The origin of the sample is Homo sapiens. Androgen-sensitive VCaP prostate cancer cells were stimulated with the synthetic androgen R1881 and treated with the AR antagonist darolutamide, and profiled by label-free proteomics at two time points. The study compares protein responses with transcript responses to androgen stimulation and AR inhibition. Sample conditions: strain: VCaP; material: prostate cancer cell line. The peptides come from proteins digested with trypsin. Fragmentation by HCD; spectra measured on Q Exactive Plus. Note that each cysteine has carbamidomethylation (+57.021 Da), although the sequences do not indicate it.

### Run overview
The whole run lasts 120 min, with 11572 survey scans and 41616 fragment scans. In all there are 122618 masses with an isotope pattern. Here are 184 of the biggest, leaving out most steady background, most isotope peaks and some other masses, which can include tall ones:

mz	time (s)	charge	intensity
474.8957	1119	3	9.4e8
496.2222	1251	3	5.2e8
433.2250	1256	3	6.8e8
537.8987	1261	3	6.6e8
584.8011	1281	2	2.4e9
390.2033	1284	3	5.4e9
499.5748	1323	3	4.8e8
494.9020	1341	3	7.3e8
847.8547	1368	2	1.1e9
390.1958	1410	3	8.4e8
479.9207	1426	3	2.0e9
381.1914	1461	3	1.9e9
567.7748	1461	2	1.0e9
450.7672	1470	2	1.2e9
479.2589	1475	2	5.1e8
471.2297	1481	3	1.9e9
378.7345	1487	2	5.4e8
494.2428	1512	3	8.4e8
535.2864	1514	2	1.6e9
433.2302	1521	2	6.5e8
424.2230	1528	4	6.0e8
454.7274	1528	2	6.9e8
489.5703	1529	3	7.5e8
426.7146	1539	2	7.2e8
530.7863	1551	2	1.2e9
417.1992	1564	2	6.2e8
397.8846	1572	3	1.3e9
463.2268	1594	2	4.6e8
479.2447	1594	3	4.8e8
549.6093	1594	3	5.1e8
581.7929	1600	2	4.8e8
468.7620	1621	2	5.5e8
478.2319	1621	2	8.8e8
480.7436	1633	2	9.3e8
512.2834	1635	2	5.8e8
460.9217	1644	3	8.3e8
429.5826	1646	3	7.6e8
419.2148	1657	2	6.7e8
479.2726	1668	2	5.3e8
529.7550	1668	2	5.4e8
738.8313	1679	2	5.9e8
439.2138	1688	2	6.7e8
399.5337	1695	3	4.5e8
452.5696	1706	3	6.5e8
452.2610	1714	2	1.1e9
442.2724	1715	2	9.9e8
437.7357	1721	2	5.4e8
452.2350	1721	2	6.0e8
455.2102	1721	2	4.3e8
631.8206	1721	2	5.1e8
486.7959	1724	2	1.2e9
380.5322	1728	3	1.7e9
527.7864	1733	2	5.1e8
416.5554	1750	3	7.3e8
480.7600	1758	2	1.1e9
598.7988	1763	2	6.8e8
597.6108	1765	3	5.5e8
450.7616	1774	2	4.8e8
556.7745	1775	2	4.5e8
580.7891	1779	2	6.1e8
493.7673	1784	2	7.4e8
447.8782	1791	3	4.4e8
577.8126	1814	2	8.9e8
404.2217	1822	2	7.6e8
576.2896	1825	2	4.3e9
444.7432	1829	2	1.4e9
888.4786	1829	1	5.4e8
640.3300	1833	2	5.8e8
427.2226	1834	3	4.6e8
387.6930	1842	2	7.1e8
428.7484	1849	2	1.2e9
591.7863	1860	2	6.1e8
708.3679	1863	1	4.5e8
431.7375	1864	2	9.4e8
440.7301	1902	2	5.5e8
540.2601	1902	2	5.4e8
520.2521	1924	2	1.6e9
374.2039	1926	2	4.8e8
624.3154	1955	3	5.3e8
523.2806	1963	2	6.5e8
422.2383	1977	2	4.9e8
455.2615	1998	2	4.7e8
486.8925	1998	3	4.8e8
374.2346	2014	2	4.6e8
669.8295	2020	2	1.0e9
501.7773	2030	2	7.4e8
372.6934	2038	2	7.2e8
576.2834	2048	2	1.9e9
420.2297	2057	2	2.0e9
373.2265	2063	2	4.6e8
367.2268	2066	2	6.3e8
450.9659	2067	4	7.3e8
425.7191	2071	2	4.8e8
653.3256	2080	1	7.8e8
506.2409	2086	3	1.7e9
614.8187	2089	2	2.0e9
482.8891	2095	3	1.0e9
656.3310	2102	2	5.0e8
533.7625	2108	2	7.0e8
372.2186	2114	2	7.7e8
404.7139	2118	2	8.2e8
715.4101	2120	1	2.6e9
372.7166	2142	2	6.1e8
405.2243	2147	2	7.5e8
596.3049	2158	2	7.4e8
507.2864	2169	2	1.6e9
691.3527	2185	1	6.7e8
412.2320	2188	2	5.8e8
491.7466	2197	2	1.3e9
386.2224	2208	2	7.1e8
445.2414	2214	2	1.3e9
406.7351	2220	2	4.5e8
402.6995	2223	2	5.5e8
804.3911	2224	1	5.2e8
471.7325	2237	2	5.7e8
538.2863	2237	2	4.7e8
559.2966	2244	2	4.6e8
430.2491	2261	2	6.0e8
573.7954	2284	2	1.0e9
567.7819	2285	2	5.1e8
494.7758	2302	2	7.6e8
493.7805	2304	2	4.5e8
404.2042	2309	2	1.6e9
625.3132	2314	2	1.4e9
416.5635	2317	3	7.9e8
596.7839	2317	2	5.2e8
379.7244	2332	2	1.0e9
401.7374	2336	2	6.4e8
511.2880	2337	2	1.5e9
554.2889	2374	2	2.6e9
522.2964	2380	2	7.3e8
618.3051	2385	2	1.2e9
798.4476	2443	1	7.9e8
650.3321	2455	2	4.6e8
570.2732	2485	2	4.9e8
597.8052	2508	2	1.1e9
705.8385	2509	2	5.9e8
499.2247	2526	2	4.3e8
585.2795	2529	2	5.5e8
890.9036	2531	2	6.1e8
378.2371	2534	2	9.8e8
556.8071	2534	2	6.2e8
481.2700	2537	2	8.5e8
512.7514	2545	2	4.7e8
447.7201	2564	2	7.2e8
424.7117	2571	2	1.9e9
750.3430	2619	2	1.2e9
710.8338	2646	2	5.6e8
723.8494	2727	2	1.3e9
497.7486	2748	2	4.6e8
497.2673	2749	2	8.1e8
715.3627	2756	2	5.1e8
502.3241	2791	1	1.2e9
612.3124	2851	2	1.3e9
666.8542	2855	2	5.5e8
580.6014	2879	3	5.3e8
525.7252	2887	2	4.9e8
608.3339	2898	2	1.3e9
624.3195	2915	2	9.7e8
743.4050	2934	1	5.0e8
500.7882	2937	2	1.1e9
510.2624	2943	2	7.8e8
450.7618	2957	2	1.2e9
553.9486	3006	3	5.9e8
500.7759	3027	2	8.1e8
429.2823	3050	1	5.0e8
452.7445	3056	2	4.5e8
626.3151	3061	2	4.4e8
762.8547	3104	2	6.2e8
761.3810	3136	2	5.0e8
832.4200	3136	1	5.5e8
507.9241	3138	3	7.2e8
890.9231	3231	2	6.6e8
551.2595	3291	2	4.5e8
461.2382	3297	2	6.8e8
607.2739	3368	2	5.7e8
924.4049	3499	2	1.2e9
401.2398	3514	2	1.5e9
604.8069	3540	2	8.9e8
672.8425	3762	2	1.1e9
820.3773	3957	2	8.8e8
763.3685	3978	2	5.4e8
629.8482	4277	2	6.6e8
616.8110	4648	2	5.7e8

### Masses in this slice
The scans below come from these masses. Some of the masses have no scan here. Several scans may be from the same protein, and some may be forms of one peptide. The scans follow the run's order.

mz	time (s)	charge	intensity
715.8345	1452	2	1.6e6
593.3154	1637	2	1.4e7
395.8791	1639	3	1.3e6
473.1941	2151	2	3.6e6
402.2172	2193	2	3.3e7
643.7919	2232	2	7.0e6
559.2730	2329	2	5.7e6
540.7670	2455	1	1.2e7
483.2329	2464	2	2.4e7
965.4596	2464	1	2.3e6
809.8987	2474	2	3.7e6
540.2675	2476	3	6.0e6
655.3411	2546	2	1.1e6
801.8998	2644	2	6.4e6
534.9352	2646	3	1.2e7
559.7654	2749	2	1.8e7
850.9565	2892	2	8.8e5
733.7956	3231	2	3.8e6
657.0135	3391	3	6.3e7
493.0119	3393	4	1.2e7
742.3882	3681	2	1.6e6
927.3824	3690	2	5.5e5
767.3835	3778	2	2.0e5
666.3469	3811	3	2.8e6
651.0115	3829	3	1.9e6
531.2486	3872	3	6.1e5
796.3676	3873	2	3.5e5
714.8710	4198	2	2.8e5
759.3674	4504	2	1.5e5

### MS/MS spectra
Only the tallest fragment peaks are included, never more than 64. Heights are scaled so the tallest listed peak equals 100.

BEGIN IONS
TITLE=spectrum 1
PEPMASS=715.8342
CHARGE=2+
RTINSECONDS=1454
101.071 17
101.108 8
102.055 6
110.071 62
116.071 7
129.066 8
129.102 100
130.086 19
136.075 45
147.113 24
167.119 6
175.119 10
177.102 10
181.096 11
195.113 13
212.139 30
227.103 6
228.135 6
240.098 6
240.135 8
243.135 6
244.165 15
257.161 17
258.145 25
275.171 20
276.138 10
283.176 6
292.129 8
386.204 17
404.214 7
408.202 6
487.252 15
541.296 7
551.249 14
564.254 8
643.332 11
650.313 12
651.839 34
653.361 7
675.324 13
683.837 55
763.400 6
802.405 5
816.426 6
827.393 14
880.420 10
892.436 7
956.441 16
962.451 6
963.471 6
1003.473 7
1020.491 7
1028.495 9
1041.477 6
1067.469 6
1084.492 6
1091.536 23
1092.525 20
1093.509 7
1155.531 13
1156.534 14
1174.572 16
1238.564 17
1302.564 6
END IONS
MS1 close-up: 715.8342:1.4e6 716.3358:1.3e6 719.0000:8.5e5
Annotated peaks: 147.113 -> y1+ +K, 275.171 -> y2+ +Q, 404.214 -> y3+ +E, 551.249 -> y4+ +M(+15.99), 827.393 -> y6+ +LY, 956.441 -> y7+ +E, 1084.492 -> y8+ +Q, 1155.531 -> y9+ +A, 1302.564 -> y10+ +M(+15.99), 276.138 -> b2+ +KM(+15.99), 880.420 -> b7+, 129.102 -> y1-H2O+, 130.086 -> y1-NH3+, 257.161 -> y2-H2O+, 258.145 -> y2-NH3+, 386.204 -> y3-H2O+, 487.252 -> y4-CH4SO+, 650.313 -> y5-CH4SO+, 763.400 -> y6-CH4SO+, 892.436 -> y7-CH4SO+, 1020.491 -> y8-CH4SO+, 1067.469 -> y8-NH3+, 1091.536 -> y9-CH4SO+, 1238.564 -> y10-CH4SO+, 212.139 -> b2-CH4SO+, 283.176 -> b3-CH4SO+, 653.361 -> b6-CH4SO+, 816.426 -> b7-CH4SO+, 101.108 -> a1+, 683.837 -> p-CH4SO++, 101.071 -> imm Q, 102.055 -> imm E, 136.075 -> imm Y, 1156.534 -> y9+ iso1
Hits:
#1 KM(+15.99)AQELYM(+15.99)EQK - 99%
Protein: Eukaryotic translation initiation factor 3 subunit B (EIF3B, P55884)

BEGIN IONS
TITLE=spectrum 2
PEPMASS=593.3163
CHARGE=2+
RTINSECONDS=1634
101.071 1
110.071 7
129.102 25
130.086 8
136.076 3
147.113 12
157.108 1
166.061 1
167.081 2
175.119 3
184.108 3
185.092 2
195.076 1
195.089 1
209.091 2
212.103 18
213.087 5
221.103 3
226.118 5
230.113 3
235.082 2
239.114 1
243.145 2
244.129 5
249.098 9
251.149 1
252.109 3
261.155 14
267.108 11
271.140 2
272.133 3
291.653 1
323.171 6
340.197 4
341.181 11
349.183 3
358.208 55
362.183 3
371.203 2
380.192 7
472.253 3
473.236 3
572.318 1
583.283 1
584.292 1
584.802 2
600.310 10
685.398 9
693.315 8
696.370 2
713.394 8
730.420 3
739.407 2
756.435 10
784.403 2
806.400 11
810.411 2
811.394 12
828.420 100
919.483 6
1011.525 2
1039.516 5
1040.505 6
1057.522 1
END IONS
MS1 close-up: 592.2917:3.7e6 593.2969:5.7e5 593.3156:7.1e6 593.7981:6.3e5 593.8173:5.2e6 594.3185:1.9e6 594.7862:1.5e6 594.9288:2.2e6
Annotated peaks: 147.113 -> y1+ +K, 261.155 -> y2+ +N, 358.208 -> y3+ +P, 473.236 -> y4+ +D, 272.133 -> b2+ +RD, 371.203 -> b3+ +V, 472.253 -> b4+ +T, 600.310 -> b5+ +Q, 713.394 -> b6+ +L, 828.420 -> b7+ +D, 1039.516 -> b9+ +PN, 129.102 -> y1-H2O+, 130.086 -> y1-NH3+, 243.145 -> y2-H2O+, 244.129 -> y2-NH3+, 340.197 -> y3-H2O+, 341.181 -> y3-NH3+, 349.183 -> y6-NH3++, 583.283 -> b5-NH3+, 291.653 -> b5-H2O++, 696.370 -> b6-NH3+, 810.411 -> b7-H2O+, 811.394 -> b7-NH3+, 572.318 -> a5+, 685.398 -> a6+, 1011.525 -> a9+, 584.802 -> p-NH3++, 184.108 -> internal PN-CO, 185.092 -> internal DP-CO, 212.103 -> internal PN, 213.087 -> internal DP, 230.113 -> internal TQ, 101.071 -> imm Q
Hits:
#1 RDVTQLDPNK - 99%
Protein: FAS-associated factor 1 (FAF1, Q9UNN5)

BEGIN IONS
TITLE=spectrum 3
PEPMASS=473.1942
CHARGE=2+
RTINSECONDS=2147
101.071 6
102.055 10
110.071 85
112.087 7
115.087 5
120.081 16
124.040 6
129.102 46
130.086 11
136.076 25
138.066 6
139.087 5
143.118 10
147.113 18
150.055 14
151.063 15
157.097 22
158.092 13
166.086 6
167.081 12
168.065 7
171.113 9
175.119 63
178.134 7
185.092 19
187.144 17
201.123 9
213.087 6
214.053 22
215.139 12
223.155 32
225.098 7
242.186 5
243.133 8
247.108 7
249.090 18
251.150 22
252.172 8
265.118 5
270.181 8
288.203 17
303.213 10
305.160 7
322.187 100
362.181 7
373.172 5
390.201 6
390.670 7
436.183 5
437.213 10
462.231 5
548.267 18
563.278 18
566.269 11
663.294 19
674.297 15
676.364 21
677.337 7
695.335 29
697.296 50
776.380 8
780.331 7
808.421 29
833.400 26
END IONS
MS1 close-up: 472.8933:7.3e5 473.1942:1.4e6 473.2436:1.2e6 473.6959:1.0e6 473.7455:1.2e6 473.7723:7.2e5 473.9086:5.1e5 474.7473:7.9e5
Annotated peaks: 175.119 -> y1+ +R, 322.187 -> y2+ +F, 437.213 -> y3+ +D, 697.296 -> y5+ +ME, 249.090 -> b2+ +TM(+15.99), 158.092 -> y1-NH3+, 305.160 -> y2-NH3+, 780.331 -> y6-CH4SO+, 185.092 -> b2-CH4SO+, 102.055 -> imm E, 112.087 -> imm R-NH3, 120.081 -> imm F
Hits:
#1 TM(+15.99)MEDFR - 99%
Protein: Eukaryotic translation initiation factor 3 subunit B (EIF3B, P55884)

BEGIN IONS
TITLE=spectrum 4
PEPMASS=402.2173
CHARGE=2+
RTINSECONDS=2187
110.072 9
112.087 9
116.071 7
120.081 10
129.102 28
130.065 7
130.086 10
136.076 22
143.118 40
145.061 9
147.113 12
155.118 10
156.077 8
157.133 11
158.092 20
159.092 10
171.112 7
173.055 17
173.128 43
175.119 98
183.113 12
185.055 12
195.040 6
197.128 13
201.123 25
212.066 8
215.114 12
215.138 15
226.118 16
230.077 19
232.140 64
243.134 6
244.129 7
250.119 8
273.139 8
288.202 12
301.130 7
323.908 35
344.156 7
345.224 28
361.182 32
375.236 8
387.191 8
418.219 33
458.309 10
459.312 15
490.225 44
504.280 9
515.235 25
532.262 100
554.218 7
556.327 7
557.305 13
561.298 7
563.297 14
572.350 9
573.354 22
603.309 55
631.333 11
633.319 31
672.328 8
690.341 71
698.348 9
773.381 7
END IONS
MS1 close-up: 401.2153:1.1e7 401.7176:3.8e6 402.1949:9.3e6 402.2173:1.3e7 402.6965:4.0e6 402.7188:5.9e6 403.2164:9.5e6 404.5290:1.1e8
Annotated peaks: 175.119 -> y1+ +R, 361.182 -> y3+ +GE, 490.225 -> y4+ +E, 603.309 -> y5+ +L, 690.341 -> y6+ +S, 201.123 -> b2+ +LS, 158.092 -> y1-NH3+, 344.156 -> y3-NH3+, 672.328 -> y6-H2O+, 183.113 -> b2-H2O+, 173.128 -> a2+, 112.087 -> imm R-NH3
Hits:
#1 LSLEGER - 60%
#2 LSLEADR - 30%

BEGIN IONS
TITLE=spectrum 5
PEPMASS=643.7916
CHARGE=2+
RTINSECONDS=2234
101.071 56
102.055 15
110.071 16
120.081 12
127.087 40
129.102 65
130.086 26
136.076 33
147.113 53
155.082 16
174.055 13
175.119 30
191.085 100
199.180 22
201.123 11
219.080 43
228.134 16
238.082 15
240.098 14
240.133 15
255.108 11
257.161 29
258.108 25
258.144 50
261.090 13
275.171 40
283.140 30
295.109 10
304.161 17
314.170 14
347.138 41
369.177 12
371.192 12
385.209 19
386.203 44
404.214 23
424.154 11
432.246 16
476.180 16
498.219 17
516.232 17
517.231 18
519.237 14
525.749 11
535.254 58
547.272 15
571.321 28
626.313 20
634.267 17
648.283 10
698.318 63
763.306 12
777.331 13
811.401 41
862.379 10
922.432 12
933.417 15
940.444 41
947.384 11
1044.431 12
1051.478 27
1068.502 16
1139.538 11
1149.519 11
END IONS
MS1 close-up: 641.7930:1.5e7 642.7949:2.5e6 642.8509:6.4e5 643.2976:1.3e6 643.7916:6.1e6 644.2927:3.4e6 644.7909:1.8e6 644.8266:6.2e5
Compared with scan 1, this peptide measures about 144.09 Da lighter. Recurring here: that scan's y1+, y2+ and y3+.
Annotated peaks: 147.113 -> y1+ +K, 275.171 -> y2+ +Q, 404.214 -> y3+ +E, 535.254 -> y4+ +M, 698.318 -> y5+ +Y, 811.401 -> y6+ +L, 940.444 -> y7+ +E, 1068.502 -> y8+ +Q, 1139.538 -> y9+ +A, 219.080 -> b2+ +M(+15.99)A, 347.138 -> b3+ +Q, 476.180 -> b4+ +E, 129.102 -> y1-H2O+, 130.086 -> y1-NH3+, 257.161 -> y2-H2O+, 258.144 -> y2-NH3+, 386.203 -> y3-H2O+, 922.432 -> y7-H2O+, 1051.478 -> y8-NH3+, 525.749 -> y8-H2O++, 155.082 -> b2-CH4SO+, 283.140 -> b3-CH4SO+, 191.085 -> a2+, 240.098 -> internal QE-H2O, 258.108 -> internal QE, 261.090 -> internal ME, 295.109 -> internal YM, 371.192 -> internal QEL, 424.154 -> internal YME, 101.071 -> imm Q, 102.055 -> imm E, 136.076 -> imm Y
Hits:
#1 M(+15.99)AQELYMEQK - 99%
Protein: Eukaryotic translation initiation factor 3 subunit B (EIF3B, P55884)

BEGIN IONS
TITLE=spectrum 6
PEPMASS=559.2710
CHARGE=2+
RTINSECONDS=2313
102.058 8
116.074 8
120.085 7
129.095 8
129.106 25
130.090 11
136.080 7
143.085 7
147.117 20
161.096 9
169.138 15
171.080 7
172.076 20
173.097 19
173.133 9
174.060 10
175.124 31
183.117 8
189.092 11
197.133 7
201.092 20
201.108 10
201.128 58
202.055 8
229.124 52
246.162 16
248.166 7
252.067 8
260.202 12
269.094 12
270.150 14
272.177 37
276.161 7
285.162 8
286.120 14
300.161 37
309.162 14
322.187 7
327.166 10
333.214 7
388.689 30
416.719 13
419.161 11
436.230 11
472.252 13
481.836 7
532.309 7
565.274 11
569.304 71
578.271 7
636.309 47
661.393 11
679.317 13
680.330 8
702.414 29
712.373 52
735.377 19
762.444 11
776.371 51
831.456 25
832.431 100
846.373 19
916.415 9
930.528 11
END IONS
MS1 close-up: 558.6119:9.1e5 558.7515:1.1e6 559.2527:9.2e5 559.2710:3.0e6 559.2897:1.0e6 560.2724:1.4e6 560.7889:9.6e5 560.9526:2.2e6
Annotated peaks: 322.187 -> y2+ +FR, 436.230 -> y3+ +N, 565.274 -> y4+ +E, 636.309 -> y5+ +A, 735.377 -> y6+ +V, 832.431 -> y7+ +P, 416.719 -> y7++
Hits:
#1 NGNPVAENFR - 99%
Protein: Prostaglandin reductase 2 (PTGR2, Q8N8N7)
Another precursor seems to contribute: STVEGIQASVK/2 at m/z 559.81, with 333.214 -> y3+, 532.309 -> y5+, 702.414 -> y7+, 831.456 -> y8+, 930.528 -> y9+

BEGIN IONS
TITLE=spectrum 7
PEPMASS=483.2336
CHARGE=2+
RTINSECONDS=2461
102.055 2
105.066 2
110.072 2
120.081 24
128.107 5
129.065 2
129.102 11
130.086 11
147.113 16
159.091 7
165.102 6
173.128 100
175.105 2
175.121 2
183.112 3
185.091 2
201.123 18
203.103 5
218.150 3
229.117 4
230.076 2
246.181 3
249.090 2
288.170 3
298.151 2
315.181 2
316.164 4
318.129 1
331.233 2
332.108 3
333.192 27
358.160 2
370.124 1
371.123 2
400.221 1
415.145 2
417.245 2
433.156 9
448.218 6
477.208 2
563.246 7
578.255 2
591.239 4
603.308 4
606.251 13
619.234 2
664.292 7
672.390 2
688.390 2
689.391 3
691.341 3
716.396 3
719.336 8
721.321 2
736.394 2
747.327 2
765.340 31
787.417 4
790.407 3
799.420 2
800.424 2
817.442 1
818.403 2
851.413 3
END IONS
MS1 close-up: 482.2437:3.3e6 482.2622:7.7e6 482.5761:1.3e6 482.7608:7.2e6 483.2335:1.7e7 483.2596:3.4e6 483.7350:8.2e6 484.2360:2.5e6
Annotated peaks: 147.113 -> y1+ +K, 333.192 -> y2+ +W, 448.218 -> y3+ +D, 563.246 -> y4+ +D, 664.292 -> y5+ +T, 765.340 -> y6+ +T, 201.123 -> b2+ +SI, 129.102 -> y1-H2O+, 130.086 -> y1-NH3+, 315.181 -> y2-H2O+, 316.164 -> y2-NH3+, 747.327 -> y6-H2O+, 183.112 -> b2-H2O+, 173.128 -> a2+, 185.091 -> internal TT-H2O, 203.103 -> internal TT, 318.129 -> internal TTD, 332.108 -> internal TDD, 433.156 -> internal TTDD, 159.091 -> imm W
Hits:
#1 SITTDDWK - 99%
Protein: Leukotriene A-4 hydrolase (LTA4H, P09960)
Another precursor seems to contribute: M(+15.99)TLADIER/2 at m/z 482.74, with 175.121 -> y1+, 249.090 -> b2+, 417.245 -> y3+, 603.308 -> y5+, 716.396 -> y6+, 817.442 -> y7+

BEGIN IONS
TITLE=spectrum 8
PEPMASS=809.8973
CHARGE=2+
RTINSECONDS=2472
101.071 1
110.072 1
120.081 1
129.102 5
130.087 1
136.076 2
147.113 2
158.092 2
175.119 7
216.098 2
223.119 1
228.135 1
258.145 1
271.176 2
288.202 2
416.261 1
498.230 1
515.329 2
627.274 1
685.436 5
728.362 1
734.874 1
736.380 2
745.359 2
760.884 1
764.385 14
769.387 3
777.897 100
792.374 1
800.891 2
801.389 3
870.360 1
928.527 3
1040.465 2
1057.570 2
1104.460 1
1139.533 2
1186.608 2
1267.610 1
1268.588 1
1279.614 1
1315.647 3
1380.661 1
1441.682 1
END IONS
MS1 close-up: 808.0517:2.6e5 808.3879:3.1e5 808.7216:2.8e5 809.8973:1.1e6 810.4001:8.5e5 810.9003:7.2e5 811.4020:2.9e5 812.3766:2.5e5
Annotated peaks: 175.119 -> y1+ +R, 288.202 -> y2+ +L, 416.261 -> y3+ +Q, 515.329 -> y4+ +V, 685.436 -> y6+ +GI, 928.527 -> y8+ +NE, 1057.570 -> y9+ +E, 1186.608 -> y10+ +E, 1315.647 -> y11+ +E, 736.380 -> y12++ +R, 1104.460 -> b9+, 158.092 -> y1-NH3+, 271.176 -> y2-NH3+, 498.230 -> b4-CH4SO+, 627.274 -> b5-CH4SO+, 870.360 -> b7-CH4SO+, 1040.465 -> b9-CH4SO+, 1139.533 -> b10-CH4SO+, 777.897 -> p-CH4SO++, 800.891 -> p-H2O++, 801.389 -> p-NH3++, 101.071 -> imm Q
Hits:
#1 M(+15.99)REEENEGIVQLR - 99%
Protein: Cullin-5 (CUL5, Q93034)

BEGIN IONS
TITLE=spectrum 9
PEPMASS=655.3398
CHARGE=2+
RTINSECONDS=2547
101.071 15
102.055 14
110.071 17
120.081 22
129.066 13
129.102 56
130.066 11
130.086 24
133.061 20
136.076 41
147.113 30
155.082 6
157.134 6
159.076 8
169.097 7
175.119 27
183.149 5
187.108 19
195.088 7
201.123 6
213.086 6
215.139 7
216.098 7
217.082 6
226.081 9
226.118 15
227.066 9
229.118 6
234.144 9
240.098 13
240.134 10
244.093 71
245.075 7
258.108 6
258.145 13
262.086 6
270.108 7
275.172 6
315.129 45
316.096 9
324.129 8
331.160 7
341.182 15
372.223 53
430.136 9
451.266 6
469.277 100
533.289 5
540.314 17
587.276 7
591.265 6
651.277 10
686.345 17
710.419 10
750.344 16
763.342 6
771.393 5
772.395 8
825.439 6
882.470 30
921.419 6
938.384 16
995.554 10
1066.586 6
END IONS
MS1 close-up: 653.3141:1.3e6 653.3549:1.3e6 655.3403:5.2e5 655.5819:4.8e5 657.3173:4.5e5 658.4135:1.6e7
Annotated peaks: 147.113 -> y1+ +K, 275.172 -> y2+ +Q, 372.223 -> y3+ +P, 469.277 -> y4+ +P, 540.314 -> y5+ +A, 710.419 -> y7+ +GI, 825.439 -> y8+ +D, 882.470 -> y9+ +G, 995.554 -> y10+ +L, 1066.586 -> y11+ +A, 244.093 -> b2+ +DQ, 315.129 -> b3+ +A, 129.102 -> y1-H2O+, 130.086 -> y1-NH3+, 258.145 -> y2-NH3+, 451.266 -> y4-H2O+, 226.081 -> b2-H2O+, 227.066 -> b2-NH3+, 216.098 -> a2+, 169.097 -> internal AP, 226.118 -> internal PQ, 101.071 -> imm Q
Hits:
#1 DQALGDGIAPPQK - 99%
Protein: Ubiquitin carboxyl-terminal hydrolase 42 (USP42, Q9H9J4)

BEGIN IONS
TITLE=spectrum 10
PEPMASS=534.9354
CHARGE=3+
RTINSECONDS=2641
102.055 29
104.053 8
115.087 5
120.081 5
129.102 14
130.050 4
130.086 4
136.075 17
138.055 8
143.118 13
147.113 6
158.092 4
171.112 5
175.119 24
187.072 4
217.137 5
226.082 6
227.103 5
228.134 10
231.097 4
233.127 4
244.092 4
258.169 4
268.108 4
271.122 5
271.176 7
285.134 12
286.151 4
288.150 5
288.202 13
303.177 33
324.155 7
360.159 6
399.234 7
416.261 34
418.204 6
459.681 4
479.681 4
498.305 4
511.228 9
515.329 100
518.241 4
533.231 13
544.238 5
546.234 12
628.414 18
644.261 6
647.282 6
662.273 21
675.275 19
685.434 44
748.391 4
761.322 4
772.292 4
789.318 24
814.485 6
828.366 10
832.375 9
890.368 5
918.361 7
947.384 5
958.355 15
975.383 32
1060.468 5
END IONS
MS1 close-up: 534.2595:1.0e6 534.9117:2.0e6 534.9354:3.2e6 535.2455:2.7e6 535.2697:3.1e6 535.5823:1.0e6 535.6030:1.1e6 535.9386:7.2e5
Against scan 8, the neutral mass is about 16.00 Da lighter. The peaks in common include that scan's y1+, y2+, y3+, y4+ and y6+.
Annotated peaks: 175.119 -> y1+ +R, 288.202 -> y2+ +L, 416.261 -> y3+ +Q, 515.329 -> y4+ +V, 258.169 -> y4++, 628.414 -> y5+ +I, 685.434 -> y6+ +G, 814.485 -> y7+ +E, 288.150 -> b2+ +MR, 546.234 -> b4+ +EE, 675.275 -> b5+ +E, 789.318 -> b6+ +N, 918.361 -> b7+ +E, 459.681 -> b7++, 975.383 -> b8+ +G, 158.092 -> y1-NH3+, 271.176 -> y2-NH3+, 399.234 -> y3-NH3+, 498.305 -> y4-NH3+, 271.122 -> b2-NH3+, 772.292 -> b6-NH3+, 958.355 -> b8-NH3+, 479.681 -> b8-NH3++, 518.241 -> a4+, 647.282 -> a5+, 761.322 -> a6+, 890.368 -> a7+, 947.384 -> a8+, 143.118 -> internal GI-CO, 171.112 -> internal GI, 187.072 -> internal EG, 226.082 -> internal EN-H2O, 228.134 -> internal VQ, 244.092 -> internal EN, 286.151 -> internal RE, 544.238 -> internal REEE, 102.055 -> imm E, 104.053 -> imm M
Hits:
#1 MREEENEGIVQLR - 99%
Protein: Cullin-5 (CUL5, Q93034)

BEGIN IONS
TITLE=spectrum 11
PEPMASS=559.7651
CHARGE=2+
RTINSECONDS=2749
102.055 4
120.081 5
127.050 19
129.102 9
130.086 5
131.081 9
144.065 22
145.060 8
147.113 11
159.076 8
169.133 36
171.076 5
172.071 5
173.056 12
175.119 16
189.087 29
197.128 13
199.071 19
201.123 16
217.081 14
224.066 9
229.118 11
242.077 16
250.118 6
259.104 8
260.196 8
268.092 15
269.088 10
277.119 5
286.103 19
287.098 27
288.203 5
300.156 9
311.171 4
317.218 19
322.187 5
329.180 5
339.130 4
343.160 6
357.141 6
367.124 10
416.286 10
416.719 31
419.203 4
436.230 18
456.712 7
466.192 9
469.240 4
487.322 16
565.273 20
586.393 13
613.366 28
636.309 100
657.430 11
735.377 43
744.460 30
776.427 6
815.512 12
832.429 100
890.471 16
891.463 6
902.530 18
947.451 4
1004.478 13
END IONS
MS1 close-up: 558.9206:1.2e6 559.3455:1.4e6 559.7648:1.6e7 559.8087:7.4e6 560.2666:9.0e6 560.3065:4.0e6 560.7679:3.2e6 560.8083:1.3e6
Against scan 6, the neutral mass is about 0.99 Da heavier. Recurring here: that scan's y2+, y3+, y4+, y5+, y6+, y7+ and y7++.
Annotated peaks: 175.119 -> y1+ +R, 322.187 -> y2+ +F, 436.230 -> y3+ +N, 565.273 -> y4+ +E, 636.309 -> y5+ +A, 735.377 -> y6+ +V, 832.429 -> y7+ +P, 416.719 -> y7++, 947.451 -> y8+ +N(+0.98), 1004.478 -> y9+ +G, 172.071 -> b2+ +NG, 287.098 -> b3+ +N(+0.98), 419.203 -> y3-NH3+, 269.088 -> b3-H2O+, 367.124 -> b4-NH3+, 466.192 -> b5-NH3+, 259.104 -> a3+, 145.060 -> internal GN(+0.98)-CO, 169.133 -> internal PV-CO, 173.056 -> internal GN(+0.98), 197.128 -> internal PV, 300.156 -> internal VAE, 102.055 -> imm E, 120.081 -> imm F
Hits:
#1 NGN(+0.98)PVAENFR - 55%
#2 N(+0.98)GNPVAENFR - 40%
Protein: Prostaglandin reductase 2 (PTGR2, Q8N8N7)

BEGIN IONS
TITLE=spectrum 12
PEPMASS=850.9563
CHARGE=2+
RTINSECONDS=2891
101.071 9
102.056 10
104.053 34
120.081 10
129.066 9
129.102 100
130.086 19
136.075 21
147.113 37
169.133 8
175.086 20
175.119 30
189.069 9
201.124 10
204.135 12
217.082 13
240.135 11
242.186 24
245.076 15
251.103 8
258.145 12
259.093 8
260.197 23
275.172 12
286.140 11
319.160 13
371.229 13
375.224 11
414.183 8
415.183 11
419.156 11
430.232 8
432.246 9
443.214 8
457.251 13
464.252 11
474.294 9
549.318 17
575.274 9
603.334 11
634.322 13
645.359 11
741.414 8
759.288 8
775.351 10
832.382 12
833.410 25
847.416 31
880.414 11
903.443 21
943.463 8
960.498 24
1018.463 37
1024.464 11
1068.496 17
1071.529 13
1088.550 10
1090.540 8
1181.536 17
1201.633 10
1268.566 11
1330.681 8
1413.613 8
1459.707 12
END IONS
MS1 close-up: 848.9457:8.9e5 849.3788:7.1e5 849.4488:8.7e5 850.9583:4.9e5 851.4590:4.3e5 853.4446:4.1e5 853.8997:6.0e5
Annotated peaks: 147.113 -> y1+ +K, 275.172 -> y2+ +Q, 645.359 -> y5+ +EQL, 847.416 -> y7+ +SD, 960.498 -> y8+ +L, 1088.550 -> y9+ +Q, 1201.633 -> y10+ +L, 1330.681 -> y11+ +E, 242.186 -> b2+ +LK, 371.229 -> b3+ +E, 741.414 -> b6+ +ELQ, 129.102 -> y1-H2O+, 130.086 -> y1-NH3+, 258.145 -> y2-NH3+, 943.463 -> y8-NH3+, 1071.529 -> y9-NH3+, 101.071 -> imm Q, 102.056 -> imm E
Hits:
#1 LKEELQLSDEQLQK - 99%
Protein: von Willebrand factor A domain-containing protein 8 (VWA8, A3KMH1)

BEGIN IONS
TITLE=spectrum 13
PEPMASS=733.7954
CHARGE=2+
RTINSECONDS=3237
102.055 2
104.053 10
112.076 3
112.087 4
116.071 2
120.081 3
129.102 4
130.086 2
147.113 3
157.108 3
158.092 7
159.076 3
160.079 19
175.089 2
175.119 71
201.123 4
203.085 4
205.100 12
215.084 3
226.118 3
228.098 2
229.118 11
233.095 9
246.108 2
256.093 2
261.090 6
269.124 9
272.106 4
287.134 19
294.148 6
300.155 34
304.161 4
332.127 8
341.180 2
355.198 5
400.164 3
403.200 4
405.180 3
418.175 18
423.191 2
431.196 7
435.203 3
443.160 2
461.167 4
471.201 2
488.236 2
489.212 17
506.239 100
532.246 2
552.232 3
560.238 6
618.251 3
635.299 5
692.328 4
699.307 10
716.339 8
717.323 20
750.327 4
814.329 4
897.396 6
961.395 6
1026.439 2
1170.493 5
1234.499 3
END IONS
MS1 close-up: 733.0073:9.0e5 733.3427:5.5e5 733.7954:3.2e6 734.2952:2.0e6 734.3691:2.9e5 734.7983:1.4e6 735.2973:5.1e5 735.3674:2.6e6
Annotated peaks: 147.113 -> y1+ +K, 294.148 -> y2+ +M(+15.99), 423.191 -> y3+ +E, 552.232 -> y4+ +E, 699.307 -> y5+ +F, 814.329 -> y6+ +D, 961.395 -> y7+ +F, 1234.499 -> y10+ +GSE, 233.095 -> b2+ +MT, 129.102 -> y1-H2O+, 130.086 -> y1-NH3+, 405.180 -> y3-H2O+, 488.236 -> y4-CH4SO+, 635.299 -> y5-CH4SO+, 750.327 -> y6-CH4SO+, 897.396 -> y7-CH4SO+, 1026.439 -> y8-CH4SO+, 1170.493 -> y10-CH4SO+, 215.084 -> b2-H2O+, 272.106 -> b3-H2O+, 205.100 -> a2+, 102.055 -> imm E, 104.053 -> imm M, 120.081 -> imm F
Hits:
#1 MTGSEFDFEEM(+15.99)K - 99%
Protein: Rab GDP dissociation inhibitor beta (GDI2, P50395)

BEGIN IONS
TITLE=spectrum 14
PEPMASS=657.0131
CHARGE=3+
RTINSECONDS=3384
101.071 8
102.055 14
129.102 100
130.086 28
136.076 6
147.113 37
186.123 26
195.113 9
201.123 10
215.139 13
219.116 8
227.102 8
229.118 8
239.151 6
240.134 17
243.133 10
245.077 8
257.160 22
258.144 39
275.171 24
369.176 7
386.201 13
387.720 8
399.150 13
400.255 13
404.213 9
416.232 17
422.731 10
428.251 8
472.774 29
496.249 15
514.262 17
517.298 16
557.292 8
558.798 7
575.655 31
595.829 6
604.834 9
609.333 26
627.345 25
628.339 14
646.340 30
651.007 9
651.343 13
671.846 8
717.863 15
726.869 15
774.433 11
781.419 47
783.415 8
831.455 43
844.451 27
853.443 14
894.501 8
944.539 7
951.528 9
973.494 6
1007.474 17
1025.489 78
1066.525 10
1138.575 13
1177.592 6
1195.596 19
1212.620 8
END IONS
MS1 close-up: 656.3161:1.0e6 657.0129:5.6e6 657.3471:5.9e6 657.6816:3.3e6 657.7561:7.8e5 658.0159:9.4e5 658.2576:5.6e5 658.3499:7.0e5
Annotated peaks: 147.113 -> y1+ +K, 275.171 -> y2+ +Q, 404.213 -> y3+ +E, 517.298 -> y4+ +I, 646.340 -> y5+ +E, 774.433 -> y6+ +K, 387.720 -> y6++, 831.455 -> y7+ +G, 416.232 -> y7++, 944.539 -> y8+ +L, 472.774 -> y8++, 558.798 -> y10++ +GD, 671.846 -> y12++ +PE, 575.655 -> y15+++ +LRL, 245.077 -> b2+ +ED, 514.262 -> b4+ +LR, 627.345 -> b5+ +L, 853.443 -> b7+ +PE, 1025.489 -> b9+ +GD, 1138.575 -> b10+ +L, 1195.596 -> b11+ +G, 726.869 -> b13++ +KE, 783.415 -> b14++ +I, 129.102 -> y1-H2O+, 130.086 -> y1-NH3+, 257.160 -> y2-H2O+, 258.144 -> y2-NH3+, 386.201 -> y3-H2O+, 496.249 -> b4-H2O+, 609.333 -> b5-H2O+, 1007.474 -> b9-H2O+, 1177.592 -> b11-H2O+, 717.863 -> b13-H2O++, 102.055 -> a1+, 651.007 -> p-H2O+++, 651.343 -> p-NH3+++, 186.123 -> internal GK, 201.123 -> internal DL-CO, 215.139 -> internal EI-CO, 227.102 -> internal PE, 229.118 -> internal DL, 243.133 -> internal EI, 399.150 -> internal PEGD, 428.251 -> internal LGKE, 101.071 -> imm Q
Hits:
#1 EDLRLPEGDLGKEIEQK - 99%
Protein: Eukaryotic translation initiation factor 5A-1 (EIF5A, P63241) (or a close relative)

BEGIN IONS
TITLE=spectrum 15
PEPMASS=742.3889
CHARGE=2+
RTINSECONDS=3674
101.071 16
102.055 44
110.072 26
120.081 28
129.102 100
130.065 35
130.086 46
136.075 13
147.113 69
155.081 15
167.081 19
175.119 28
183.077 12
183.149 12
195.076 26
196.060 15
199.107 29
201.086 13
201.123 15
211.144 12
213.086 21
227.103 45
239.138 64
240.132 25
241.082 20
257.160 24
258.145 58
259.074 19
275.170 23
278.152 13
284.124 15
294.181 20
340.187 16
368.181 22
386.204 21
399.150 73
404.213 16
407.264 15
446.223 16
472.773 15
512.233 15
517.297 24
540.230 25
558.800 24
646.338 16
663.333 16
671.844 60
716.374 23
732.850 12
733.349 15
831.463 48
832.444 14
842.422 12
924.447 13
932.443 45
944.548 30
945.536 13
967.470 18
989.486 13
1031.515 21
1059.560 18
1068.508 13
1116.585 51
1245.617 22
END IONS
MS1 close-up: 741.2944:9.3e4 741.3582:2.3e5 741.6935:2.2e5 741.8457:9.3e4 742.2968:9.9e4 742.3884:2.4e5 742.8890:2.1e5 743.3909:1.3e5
Against scan 14, the neutral mass is about 485.25 Da lighter. Recurring here: that scan's y3+, y4+, y5+, y7+, y8+, y8++, y10++ and y12++. Moved by the same mass: that scan's b7+ to 368.181 (b3+ here), b9+ to 540.230 (b5+ here).
Annotated peaks: 147.113 -> y1+ +K, 275.170 -> y2+ +Q, 404.213 -> y3+ +E, 517.297 -> y4+ +I, 646.338 -> y5+ +E, 831.463 -> y7+ +GK, 944.548 -> y8+ +L, 472.773 -> y8++, 1059.560 -> y9+ +D, 1116.585 -> y10+ +G, 558.800 -> y10++, 1245.617 -> y11+ +E, 671.844 -> y12++ +P, 239.138 -> b2+ +(+27.99)-LP, 368.181 -> b3+ +E, 540.230 -> b5+ +GD, 967.470 -> b9+, 129.102 -> y1-H2O+, 130.086 -> y1-NH3+, 257.160 -> y2-H2O+, 258.145 -> y2-NH3+, 386.204 -> y3-H2O+, 663.333 -> y12-NH3++, 211.144 -> a2+, 340.187 -> a3+, 512.233 -> a5+, 199.107 -> internal PE-CO, 227.103 -> internal PE, 284.124 -> internal PEG, 399.150 -> internal PEGD, 101.071 -> imm Q, 102.055 -> imm E
Hits:
#1 (+27.99)-LPEGDLGKEIEQK - 90%
Protein: Eukaryotic translation initiation factor 5A-1 (EIF5A, P63241) (or a close relative)

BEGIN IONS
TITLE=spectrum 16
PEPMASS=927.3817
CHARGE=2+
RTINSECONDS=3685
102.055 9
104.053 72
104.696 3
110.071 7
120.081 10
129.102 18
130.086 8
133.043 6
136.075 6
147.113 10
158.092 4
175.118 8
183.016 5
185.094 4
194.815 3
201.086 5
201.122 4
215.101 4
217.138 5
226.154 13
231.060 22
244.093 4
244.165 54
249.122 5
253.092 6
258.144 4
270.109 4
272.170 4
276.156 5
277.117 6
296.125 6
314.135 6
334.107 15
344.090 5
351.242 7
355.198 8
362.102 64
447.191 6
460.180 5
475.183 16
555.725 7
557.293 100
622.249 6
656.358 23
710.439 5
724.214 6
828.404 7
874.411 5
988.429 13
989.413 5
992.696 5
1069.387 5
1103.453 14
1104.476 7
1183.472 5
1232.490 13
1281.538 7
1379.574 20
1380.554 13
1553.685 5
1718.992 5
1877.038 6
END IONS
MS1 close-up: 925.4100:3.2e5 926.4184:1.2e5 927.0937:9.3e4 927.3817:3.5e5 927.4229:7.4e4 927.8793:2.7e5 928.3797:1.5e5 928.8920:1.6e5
Annotated peaks: 147.113 -> y1+ +K, 244.165 -> y2+ +P, 557.293 -> y5+ +PSE, 656.358 -> y6+ +V, 828.404 -> y8+ +GD, 988.429 -> y9+ +C, 1103.453 -> y10+ +D, 1232.490 -> y11+ +E, 1379.574 -> y12+ +F, 231.060 -> b2+ +DD, 362.102 -> b3+ +M, 475.183 -> b4+ +I, 622.249 -> b5+ +F, 129.102 -> y1-H2O+, 130.086 -> y1-NH3+, 226.154 -> y2-H2O+, 355.198 -> y3-H2O+, 344.090 -> b3-H2O+, 334.107 -> a3+, 447.191 -> a4+, 215.101 -> internal DV, 249.122 -> internal FE-CO, 277.117 -> internal FE, 296.125 -> internal PSE-H2O, 314.135 -> internal PSE, 102.055 -> imm E, 104.053 -> imm M, 120.081 -> imm F, 133.043 -> imm C(cam)
Hits:
#1 DDMIFEDCGDVPSEPK - 99%
Protein: Sodium/potassium-transporting ATPase subunit beta-1 (ATP1B1, P05026)

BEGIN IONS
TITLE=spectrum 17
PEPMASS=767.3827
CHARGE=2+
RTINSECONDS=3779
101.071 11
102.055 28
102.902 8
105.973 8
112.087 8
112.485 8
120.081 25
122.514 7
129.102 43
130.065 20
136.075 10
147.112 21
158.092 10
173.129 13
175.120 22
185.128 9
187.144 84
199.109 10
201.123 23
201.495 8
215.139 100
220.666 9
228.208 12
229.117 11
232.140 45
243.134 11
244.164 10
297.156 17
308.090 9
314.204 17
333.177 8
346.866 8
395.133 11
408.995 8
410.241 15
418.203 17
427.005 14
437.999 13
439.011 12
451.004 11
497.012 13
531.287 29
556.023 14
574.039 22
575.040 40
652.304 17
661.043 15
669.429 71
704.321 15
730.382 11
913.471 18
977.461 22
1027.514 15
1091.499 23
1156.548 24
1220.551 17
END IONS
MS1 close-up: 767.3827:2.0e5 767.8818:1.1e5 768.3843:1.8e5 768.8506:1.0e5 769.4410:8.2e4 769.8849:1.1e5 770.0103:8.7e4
Annotated peaks: 175.120 -> y1+ +R, 232.140 -> y2+ +G, 418.203 -> y4+ +AD, 531.287 -> y5+ +L, 977.461 -> y9+, 1091.499 -> y10+ +N, 1220.551 -> y11+ +E, 215.139 -> b2+ +TL, 314.204 -> b3+ +V, 158.092 -> y1-NH3+, 913.471 -> y9-CH4SO+, 1027.514 -> y10-CH4SO+, 187.144 -> a2+, 102.055 -> imm E, 112.087 -> imm R-NH3
Hits:
#1 TLVENGEM(+15.99)ILADGR - 99%
Protein: von Willebrand factor A domain-containing protein 8 (VWA8, A3KMH1)

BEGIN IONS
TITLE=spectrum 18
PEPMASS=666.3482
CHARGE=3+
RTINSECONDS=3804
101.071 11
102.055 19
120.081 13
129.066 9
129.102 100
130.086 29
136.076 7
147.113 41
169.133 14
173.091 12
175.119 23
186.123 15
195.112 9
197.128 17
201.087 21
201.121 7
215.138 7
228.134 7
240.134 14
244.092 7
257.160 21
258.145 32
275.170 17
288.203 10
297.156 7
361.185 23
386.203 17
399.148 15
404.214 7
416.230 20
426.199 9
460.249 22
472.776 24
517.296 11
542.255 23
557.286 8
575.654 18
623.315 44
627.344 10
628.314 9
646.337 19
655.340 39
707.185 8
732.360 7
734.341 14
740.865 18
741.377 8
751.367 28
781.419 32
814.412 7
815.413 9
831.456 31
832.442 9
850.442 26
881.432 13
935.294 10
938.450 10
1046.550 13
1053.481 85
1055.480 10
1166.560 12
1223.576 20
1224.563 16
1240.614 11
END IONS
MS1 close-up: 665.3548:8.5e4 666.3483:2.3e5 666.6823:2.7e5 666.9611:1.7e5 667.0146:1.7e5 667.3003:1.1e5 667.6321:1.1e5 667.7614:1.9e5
Relative to scan 14, this peptide measures about 28.01 Da heavier. The peaks in common include scan 14's y2+, y3+, y4+, y5+, y7+, y7++, y8++ and y15+++. Shifted by that mass: that scan's b4+ to 542.255, b5+ to 655.340, b7+ to 881.432, b9+ to 1053.481, b10+ to 1166.560.
Annotated peaks: 147.113 -> y1+ +K, 275.170 -> y2+ +Q, 404.214 -> y3+ +E, 517.296 -> y4+ +I, 646.337 -> y5+ +E, 831.456 -> y7+ +GK, 416.230 -> y7++, 472.776 -> y8++ +L, 623.315 -> y11++ +EGD, 575.654 -> y15+++, 542.255 -> b4+, 655.340 -> b5+ +L, 881.432 -> b7+ +PE, 938.450 -> b8+ +G, 1053.481 -> b9+ +D, 1166.560 -> b10+ +L, 1223.576 -> b11+ +G, 740.865 -> b13++ +KE, 129.102 -> y1-H2O+, 130.086 -> y1-NH3+, 257.160 -> y2-H2O+, 258.145 -> y2-NH3+, 386.203 -> y3-H2O+, 732.360 -> b13-NH3++, 627.344 -> a5+, 186.123 -> internal GK, 399.148 -> internal PEGD, 101.071 -> imm Q, 102.055 -> imm E
Hits:
#1 (+27.99)-EDLRLPEGDLGKEIEQK - 80%
Protein: Eukaryotic translation initiation factor 5A-1 (EIF5A, P63241) (or a close relative), if the peptide is right

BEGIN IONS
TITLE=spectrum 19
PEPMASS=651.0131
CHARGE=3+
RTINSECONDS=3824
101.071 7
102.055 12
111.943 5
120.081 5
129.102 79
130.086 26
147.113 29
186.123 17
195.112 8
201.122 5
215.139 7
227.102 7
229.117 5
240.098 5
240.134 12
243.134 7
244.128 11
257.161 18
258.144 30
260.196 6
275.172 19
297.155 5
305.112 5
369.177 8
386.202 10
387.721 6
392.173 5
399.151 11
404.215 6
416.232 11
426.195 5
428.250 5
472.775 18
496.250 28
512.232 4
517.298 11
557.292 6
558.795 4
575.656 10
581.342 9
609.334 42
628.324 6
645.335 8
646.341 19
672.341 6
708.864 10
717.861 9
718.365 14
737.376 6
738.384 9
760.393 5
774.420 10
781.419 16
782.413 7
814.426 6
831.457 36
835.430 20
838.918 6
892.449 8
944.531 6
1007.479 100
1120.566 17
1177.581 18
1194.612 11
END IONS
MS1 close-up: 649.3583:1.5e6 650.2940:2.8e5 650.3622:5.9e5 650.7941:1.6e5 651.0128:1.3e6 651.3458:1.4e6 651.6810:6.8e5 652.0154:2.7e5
Relative to scan 14, the neutral mass is about 18.00 Da lighter. Shared peaks include scan 14's y5+, y6++, y7+, y7++, y8+, y8++, y10++ and y15+++. Shifted by that mass: that scan's b4+ to 496.250, b5+ to 609.334, b7+ to 835.430, b9+ to 1007.479, b10+ to 1120.566.
Annotated peaks: 147.113 -> y1+ +K, 275.172 -> y2+ +Q, 404.215 -> y3+ +E, 517.298 -> y4+ +I, 646.341 -> y5+ +E, 387.721 -> y6++ +K, 831.457 -> y7+ +G, 416.232 -> y7++, 944.531 -> y8+ +L, 472.775 -> y8++, 558.795 -> y10++ +GD, 575.656 -> y15+++, 496.250 -> b4+, 609.334 -> b5+ +L, 835.430 -> b7+ +PE, 892.449 -> b8+ +G, 1007.479 -> b9+ +D, 1120.566 -> b10+ +L, 1177.581 -> b11+ +G, 717.861 -> b13++ +KE, 838.918 -> b15++ +IE, 129.102 -> y1-H2O+, 130.086 -> y1-NH3+, 257.161 -> y2-H2O+, 258.144 -> y2-NH3+, 386.202 -> y3-H2O+, 628.324 -> y5-H2O+, 814.426 -> y7-NH3+, 708.864 -> b13-H2O++, 102.055 -> a1+, 581.342 -> a5+, 645.335 -> p-NH3+++, 186.123 -> internal GK, 201.122 -> internal DL-CO, 215.139 -> internal EI-CO, 227.102 -> internal PE, 229.117 -> internal DL, 243.134 -> internal EI, 399.151 -> internal PEGD, 428.250 -> internal LGKE, 512.232 -> internal PEGDL, 101.071 -> imm Q, 718.365 -> b13++ iso1
Hits:
#1 ED(-18.01)LRLPEGDLGKEIEQK - 55%
#2 E(-18.01)DLRLPEGDLGKEIEQK - 25%
#3 EDLRLPE(-18.01)GDLGKEIEQK - 5%
Protein: Eukaryotic translation initiation factor 5A-1 (EIF5A, P63241) (or a close relative)

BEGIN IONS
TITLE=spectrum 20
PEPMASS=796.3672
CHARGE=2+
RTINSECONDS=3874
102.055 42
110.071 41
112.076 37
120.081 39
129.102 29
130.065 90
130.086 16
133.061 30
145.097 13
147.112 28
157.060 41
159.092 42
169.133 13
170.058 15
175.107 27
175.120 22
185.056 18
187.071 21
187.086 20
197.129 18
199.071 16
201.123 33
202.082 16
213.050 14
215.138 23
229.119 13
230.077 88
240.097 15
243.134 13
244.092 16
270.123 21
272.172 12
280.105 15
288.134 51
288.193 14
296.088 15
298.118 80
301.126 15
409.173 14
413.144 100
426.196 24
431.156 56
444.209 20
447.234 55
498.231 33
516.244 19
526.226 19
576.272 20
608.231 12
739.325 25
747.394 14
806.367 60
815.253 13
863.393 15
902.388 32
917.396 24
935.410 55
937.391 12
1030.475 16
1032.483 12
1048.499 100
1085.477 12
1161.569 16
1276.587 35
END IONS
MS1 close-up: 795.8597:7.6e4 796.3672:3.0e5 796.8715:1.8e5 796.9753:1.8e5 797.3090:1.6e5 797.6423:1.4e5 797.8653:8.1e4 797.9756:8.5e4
Annotated peaks: 147.112 -> y1+ +K, 447.234 -> y3+ +HY, 576.272 -> y4+ +E, 806.367 -> y6+ +TE, 935.410 -> y7+ +E, 1048.499 -> y8+ +L, 1161.569 -> y9+ +I, 1276.587 -> y10+ +D, 431.156 -> b3+ +EWD, 129.102 -> y1-H2O+, 130.086 -> y1-NH3+, 917.396 -> y7-H2O+, 1030.475 -> y8-H2O+, 516.244 -> y8-NH3++, 298.118 -> b2-H2O+, 413.144 -> b3-H2O+, 526.226 -> b4-H2O+, 102.055 -> a1+, 288.134 -> a2+, 201.123 -> internal DI-CO, 215.138 -> internal LE-CO, 229.119 -> internal DI, 243.134 -> internal LE, 301.126 -> internal HY, 110.071 -> imm H, 159.092 -> imm W
Hits:
#1 EWDILETEEHYK - 99%
Protein: Major facilitator superfamily domain-containing protein 8 (MFSD8, Q8NHS3)

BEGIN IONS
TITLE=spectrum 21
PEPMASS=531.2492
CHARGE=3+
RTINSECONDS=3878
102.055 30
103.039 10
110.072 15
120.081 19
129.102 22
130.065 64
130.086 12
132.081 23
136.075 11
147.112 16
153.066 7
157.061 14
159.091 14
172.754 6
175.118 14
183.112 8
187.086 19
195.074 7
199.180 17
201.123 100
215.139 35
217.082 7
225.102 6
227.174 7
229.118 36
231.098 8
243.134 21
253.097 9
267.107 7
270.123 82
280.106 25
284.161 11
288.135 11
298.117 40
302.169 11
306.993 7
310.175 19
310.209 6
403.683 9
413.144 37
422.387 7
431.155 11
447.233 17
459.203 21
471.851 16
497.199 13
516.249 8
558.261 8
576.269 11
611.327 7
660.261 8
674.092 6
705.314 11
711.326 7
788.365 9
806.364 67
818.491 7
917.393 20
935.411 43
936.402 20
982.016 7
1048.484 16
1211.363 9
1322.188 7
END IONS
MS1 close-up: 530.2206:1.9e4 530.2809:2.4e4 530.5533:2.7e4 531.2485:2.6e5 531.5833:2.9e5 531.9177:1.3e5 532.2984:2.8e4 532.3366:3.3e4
Same neutral mass as scan 20, in a different charge state and at about the same time. Shared peaks include scan 20's b3+, y1+, y3+, y4+, y6+, y7+ and y8+.
Annotated peaks: 147.112 -> y1+ +K, 310.175 -> y2+ +Y, 447.233 -> y3+ +H, 576.269 -> y4+ +E, 705.314 -> y5+ +E, 806.364 -> y6+ +T, 403.683 -> y6++, 935.411 -> y7+ +E, 1048.484 -> y8+ +L, 431.155 -> b3+ +EWD, 129.102 -> y1-H2O+, 130.086 -> y1-NH3+, 558.261 -> y4-H2O+, 788.365 -> y6-H2O+, 917.393 -> y7-H2O+, 459.203 -> y7-H2O++, 298.117 -> b2-H2O+, 413.144 -> b3-H2O+, 102.055 -> a1+, 288.135 -> a2+, 497.199 -> internal TEEH, 110.072 -> imm H, 136.075 -> imm Y, 159.091 -> imm W
Hits:
#1 EWDILETEEHYK - 99%
Protein: Major facilitator superfamily domain-containing protein 8 (MFSD8, Q8NHS3)

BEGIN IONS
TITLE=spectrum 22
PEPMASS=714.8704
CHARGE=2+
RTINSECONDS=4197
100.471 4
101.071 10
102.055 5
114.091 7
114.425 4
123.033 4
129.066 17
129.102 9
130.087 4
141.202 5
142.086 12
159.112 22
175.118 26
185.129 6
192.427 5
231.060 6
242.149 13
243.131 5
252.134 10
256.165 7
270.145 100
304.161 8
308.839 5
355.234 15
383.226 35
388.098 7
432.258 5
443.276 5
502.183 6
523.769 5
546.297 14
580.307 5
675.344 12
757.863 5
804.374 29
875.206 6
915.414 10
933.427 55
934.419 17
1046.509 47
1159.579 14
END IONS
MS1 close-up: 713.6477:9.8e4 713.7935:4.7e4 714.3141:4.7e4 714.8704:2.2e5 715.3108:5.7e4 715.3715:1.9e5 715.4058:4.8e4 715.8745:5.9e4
Annotated peaks: 175.118 -> y1+ +R, 304.161 -> y2+ +E, 432.258 -> y3+ +K, 546.297 -> y4+ +N, 675.344 -> y5+ +E, 804.374 -> y6+ +E, 933.427 -> y7+ +E, 1046.509 -> y8+ +L, 523.769 -> y8++, 1159.579 -> y9+ +L, 580.307 -> y9++, 142.086 -> b1+ +(+27.99)-L, 270.145 -> b2+ +Q, 383.226 -> b3+ +L, 915.414 -> y7-H2O+, 252.134 -> b2-H2O+, 114.091 -> a1+, 242.149 -> a2+, 355.234 -> a3+, 243.131 -> internal LE, 101.071 -> imm Q, 102.055 -> imm E
Hits:
#1 (+27.99)-LQLLEEENKER - 85%
Protein: Isoform 2 of Mitochondrial fission factor (MFF, Q9GZY8-2) (or a close relative)

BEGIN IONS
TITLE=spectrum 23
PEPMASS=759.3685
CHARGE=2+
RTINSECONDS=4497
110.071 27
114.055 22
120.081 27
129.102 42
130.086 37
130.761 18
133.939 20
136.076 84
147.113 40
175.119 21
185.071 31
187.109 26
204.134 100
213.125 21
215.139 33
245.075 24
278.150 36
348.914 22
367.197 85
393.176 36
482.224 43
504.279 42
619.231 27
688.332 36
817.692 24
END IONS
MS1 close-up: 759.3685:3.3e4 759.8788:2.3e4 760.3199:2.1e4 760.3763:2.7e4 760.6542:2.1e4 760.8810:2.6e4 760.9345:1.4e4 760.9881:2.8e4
Annotated peaks: nothing assigned
Hits: unassigned

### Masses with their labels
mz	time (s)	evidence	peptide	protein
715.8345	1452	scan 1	KM(+15.99)AQELYM(+15.99)EQK	EIF3B
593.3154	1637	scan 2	RDVTQLDPNK	FAF1
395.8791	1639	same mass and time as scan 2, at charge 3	RDVTQLDPNK	FAF1
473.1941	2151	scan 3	TM(+15.99)MEDFR	EIF3B
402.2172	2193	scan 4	LSLEGER (uncertain)	-
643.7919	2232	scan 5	M(+15.99)AQELYMEQK	EIF3B
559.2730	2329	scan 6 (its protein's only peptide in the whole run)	NGNPVAENFR	PTGR2 (rests on one peptide)
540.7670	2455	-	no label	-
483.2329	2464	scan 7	SITTDDWK	LTA4H
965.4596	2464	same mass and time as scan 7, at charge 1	SITTDDWK	LTA4H
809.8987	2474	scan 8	M(+15.99)REEENEGIVQLR	CUL5
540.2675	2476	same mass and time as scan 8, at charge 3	M(+15.99)REEENEGIVQLR	CUL5
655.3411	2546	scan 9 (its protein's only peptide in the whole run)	DQALGDGIAPPQK	USP42 (rests on one peptide)
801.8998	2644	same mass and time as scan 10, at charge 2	MREEENEGIVQLR	CUL5
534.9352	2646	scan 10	MREEENEGIVQLR	CUL5
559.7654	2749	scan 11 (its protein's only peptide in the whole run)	NGN(+0.98)PVAENFR (site uncertain)	PTGR2 (rests on one peptide)
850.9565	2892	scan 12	LKEELQLSDEQLQK	VWA8
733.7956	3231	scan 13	MTGSEFDFEEM(+15.99)K	GDI2
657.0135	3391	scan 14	EDLRLPEGDLGKEIEQK	EIF5A (or a close relative)
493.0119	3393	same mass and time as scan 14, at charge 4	EDLRLPEGDLGKEIEQK	EIF5A (or a close relative)
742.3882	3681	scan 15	(+27.99)-LPEGDLGKEIEQK	EIF5A (or a close relative)
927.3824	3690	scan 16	DDMIFEDCGDVPSEPK	ATP1B1
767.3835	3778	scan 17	TLVENGEM(+15.99)ILADGR	VWA8
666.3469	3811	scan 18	(+27.99)-EDLRLPEGDLGKEIEQK (uncertain)	EIF5A (or a close relative), if the peptide is right
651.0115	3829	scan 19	ED(-18.01)LRLPEGDLGKEIEQK (site uncertain)	EIF5A (or a close relative)
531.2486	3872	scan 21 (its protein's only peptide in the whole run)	EWDILETEEHYK	MFSD8 (rests on one peptide)
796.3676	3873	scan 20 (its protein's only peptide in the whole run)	EWDILETEEHYK	MFSD8 (rests on one peptide)
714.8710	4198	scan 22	(+27.99)-LQLLEEENKER	MFF (or a close relative)
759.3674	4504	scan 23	no label	-

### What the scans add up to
- Scans 1, 3 and 5: 3 peptides of Eukaryotic translation initiation factor 3 subunit B (EIF3B, P55884). These scans cover residues 752-758 and 762-772 of its 814 residues.
- Scans 12 and 17: 2 peptides of von Willebrand factor A domain-containing protein 8 (VWA8, A3KMH1). These scans cover residues 553-566 and 862-875 of its 1905 residues.
- Scans 14, 15 and 19: 2 peptides of Eukaryotic translation initiation factor 5A-1 (EIF5A, P63241). These scans cover residues 110-126 of its 154 residues. Each could also come from a close relative. Scan 18 may belong here too.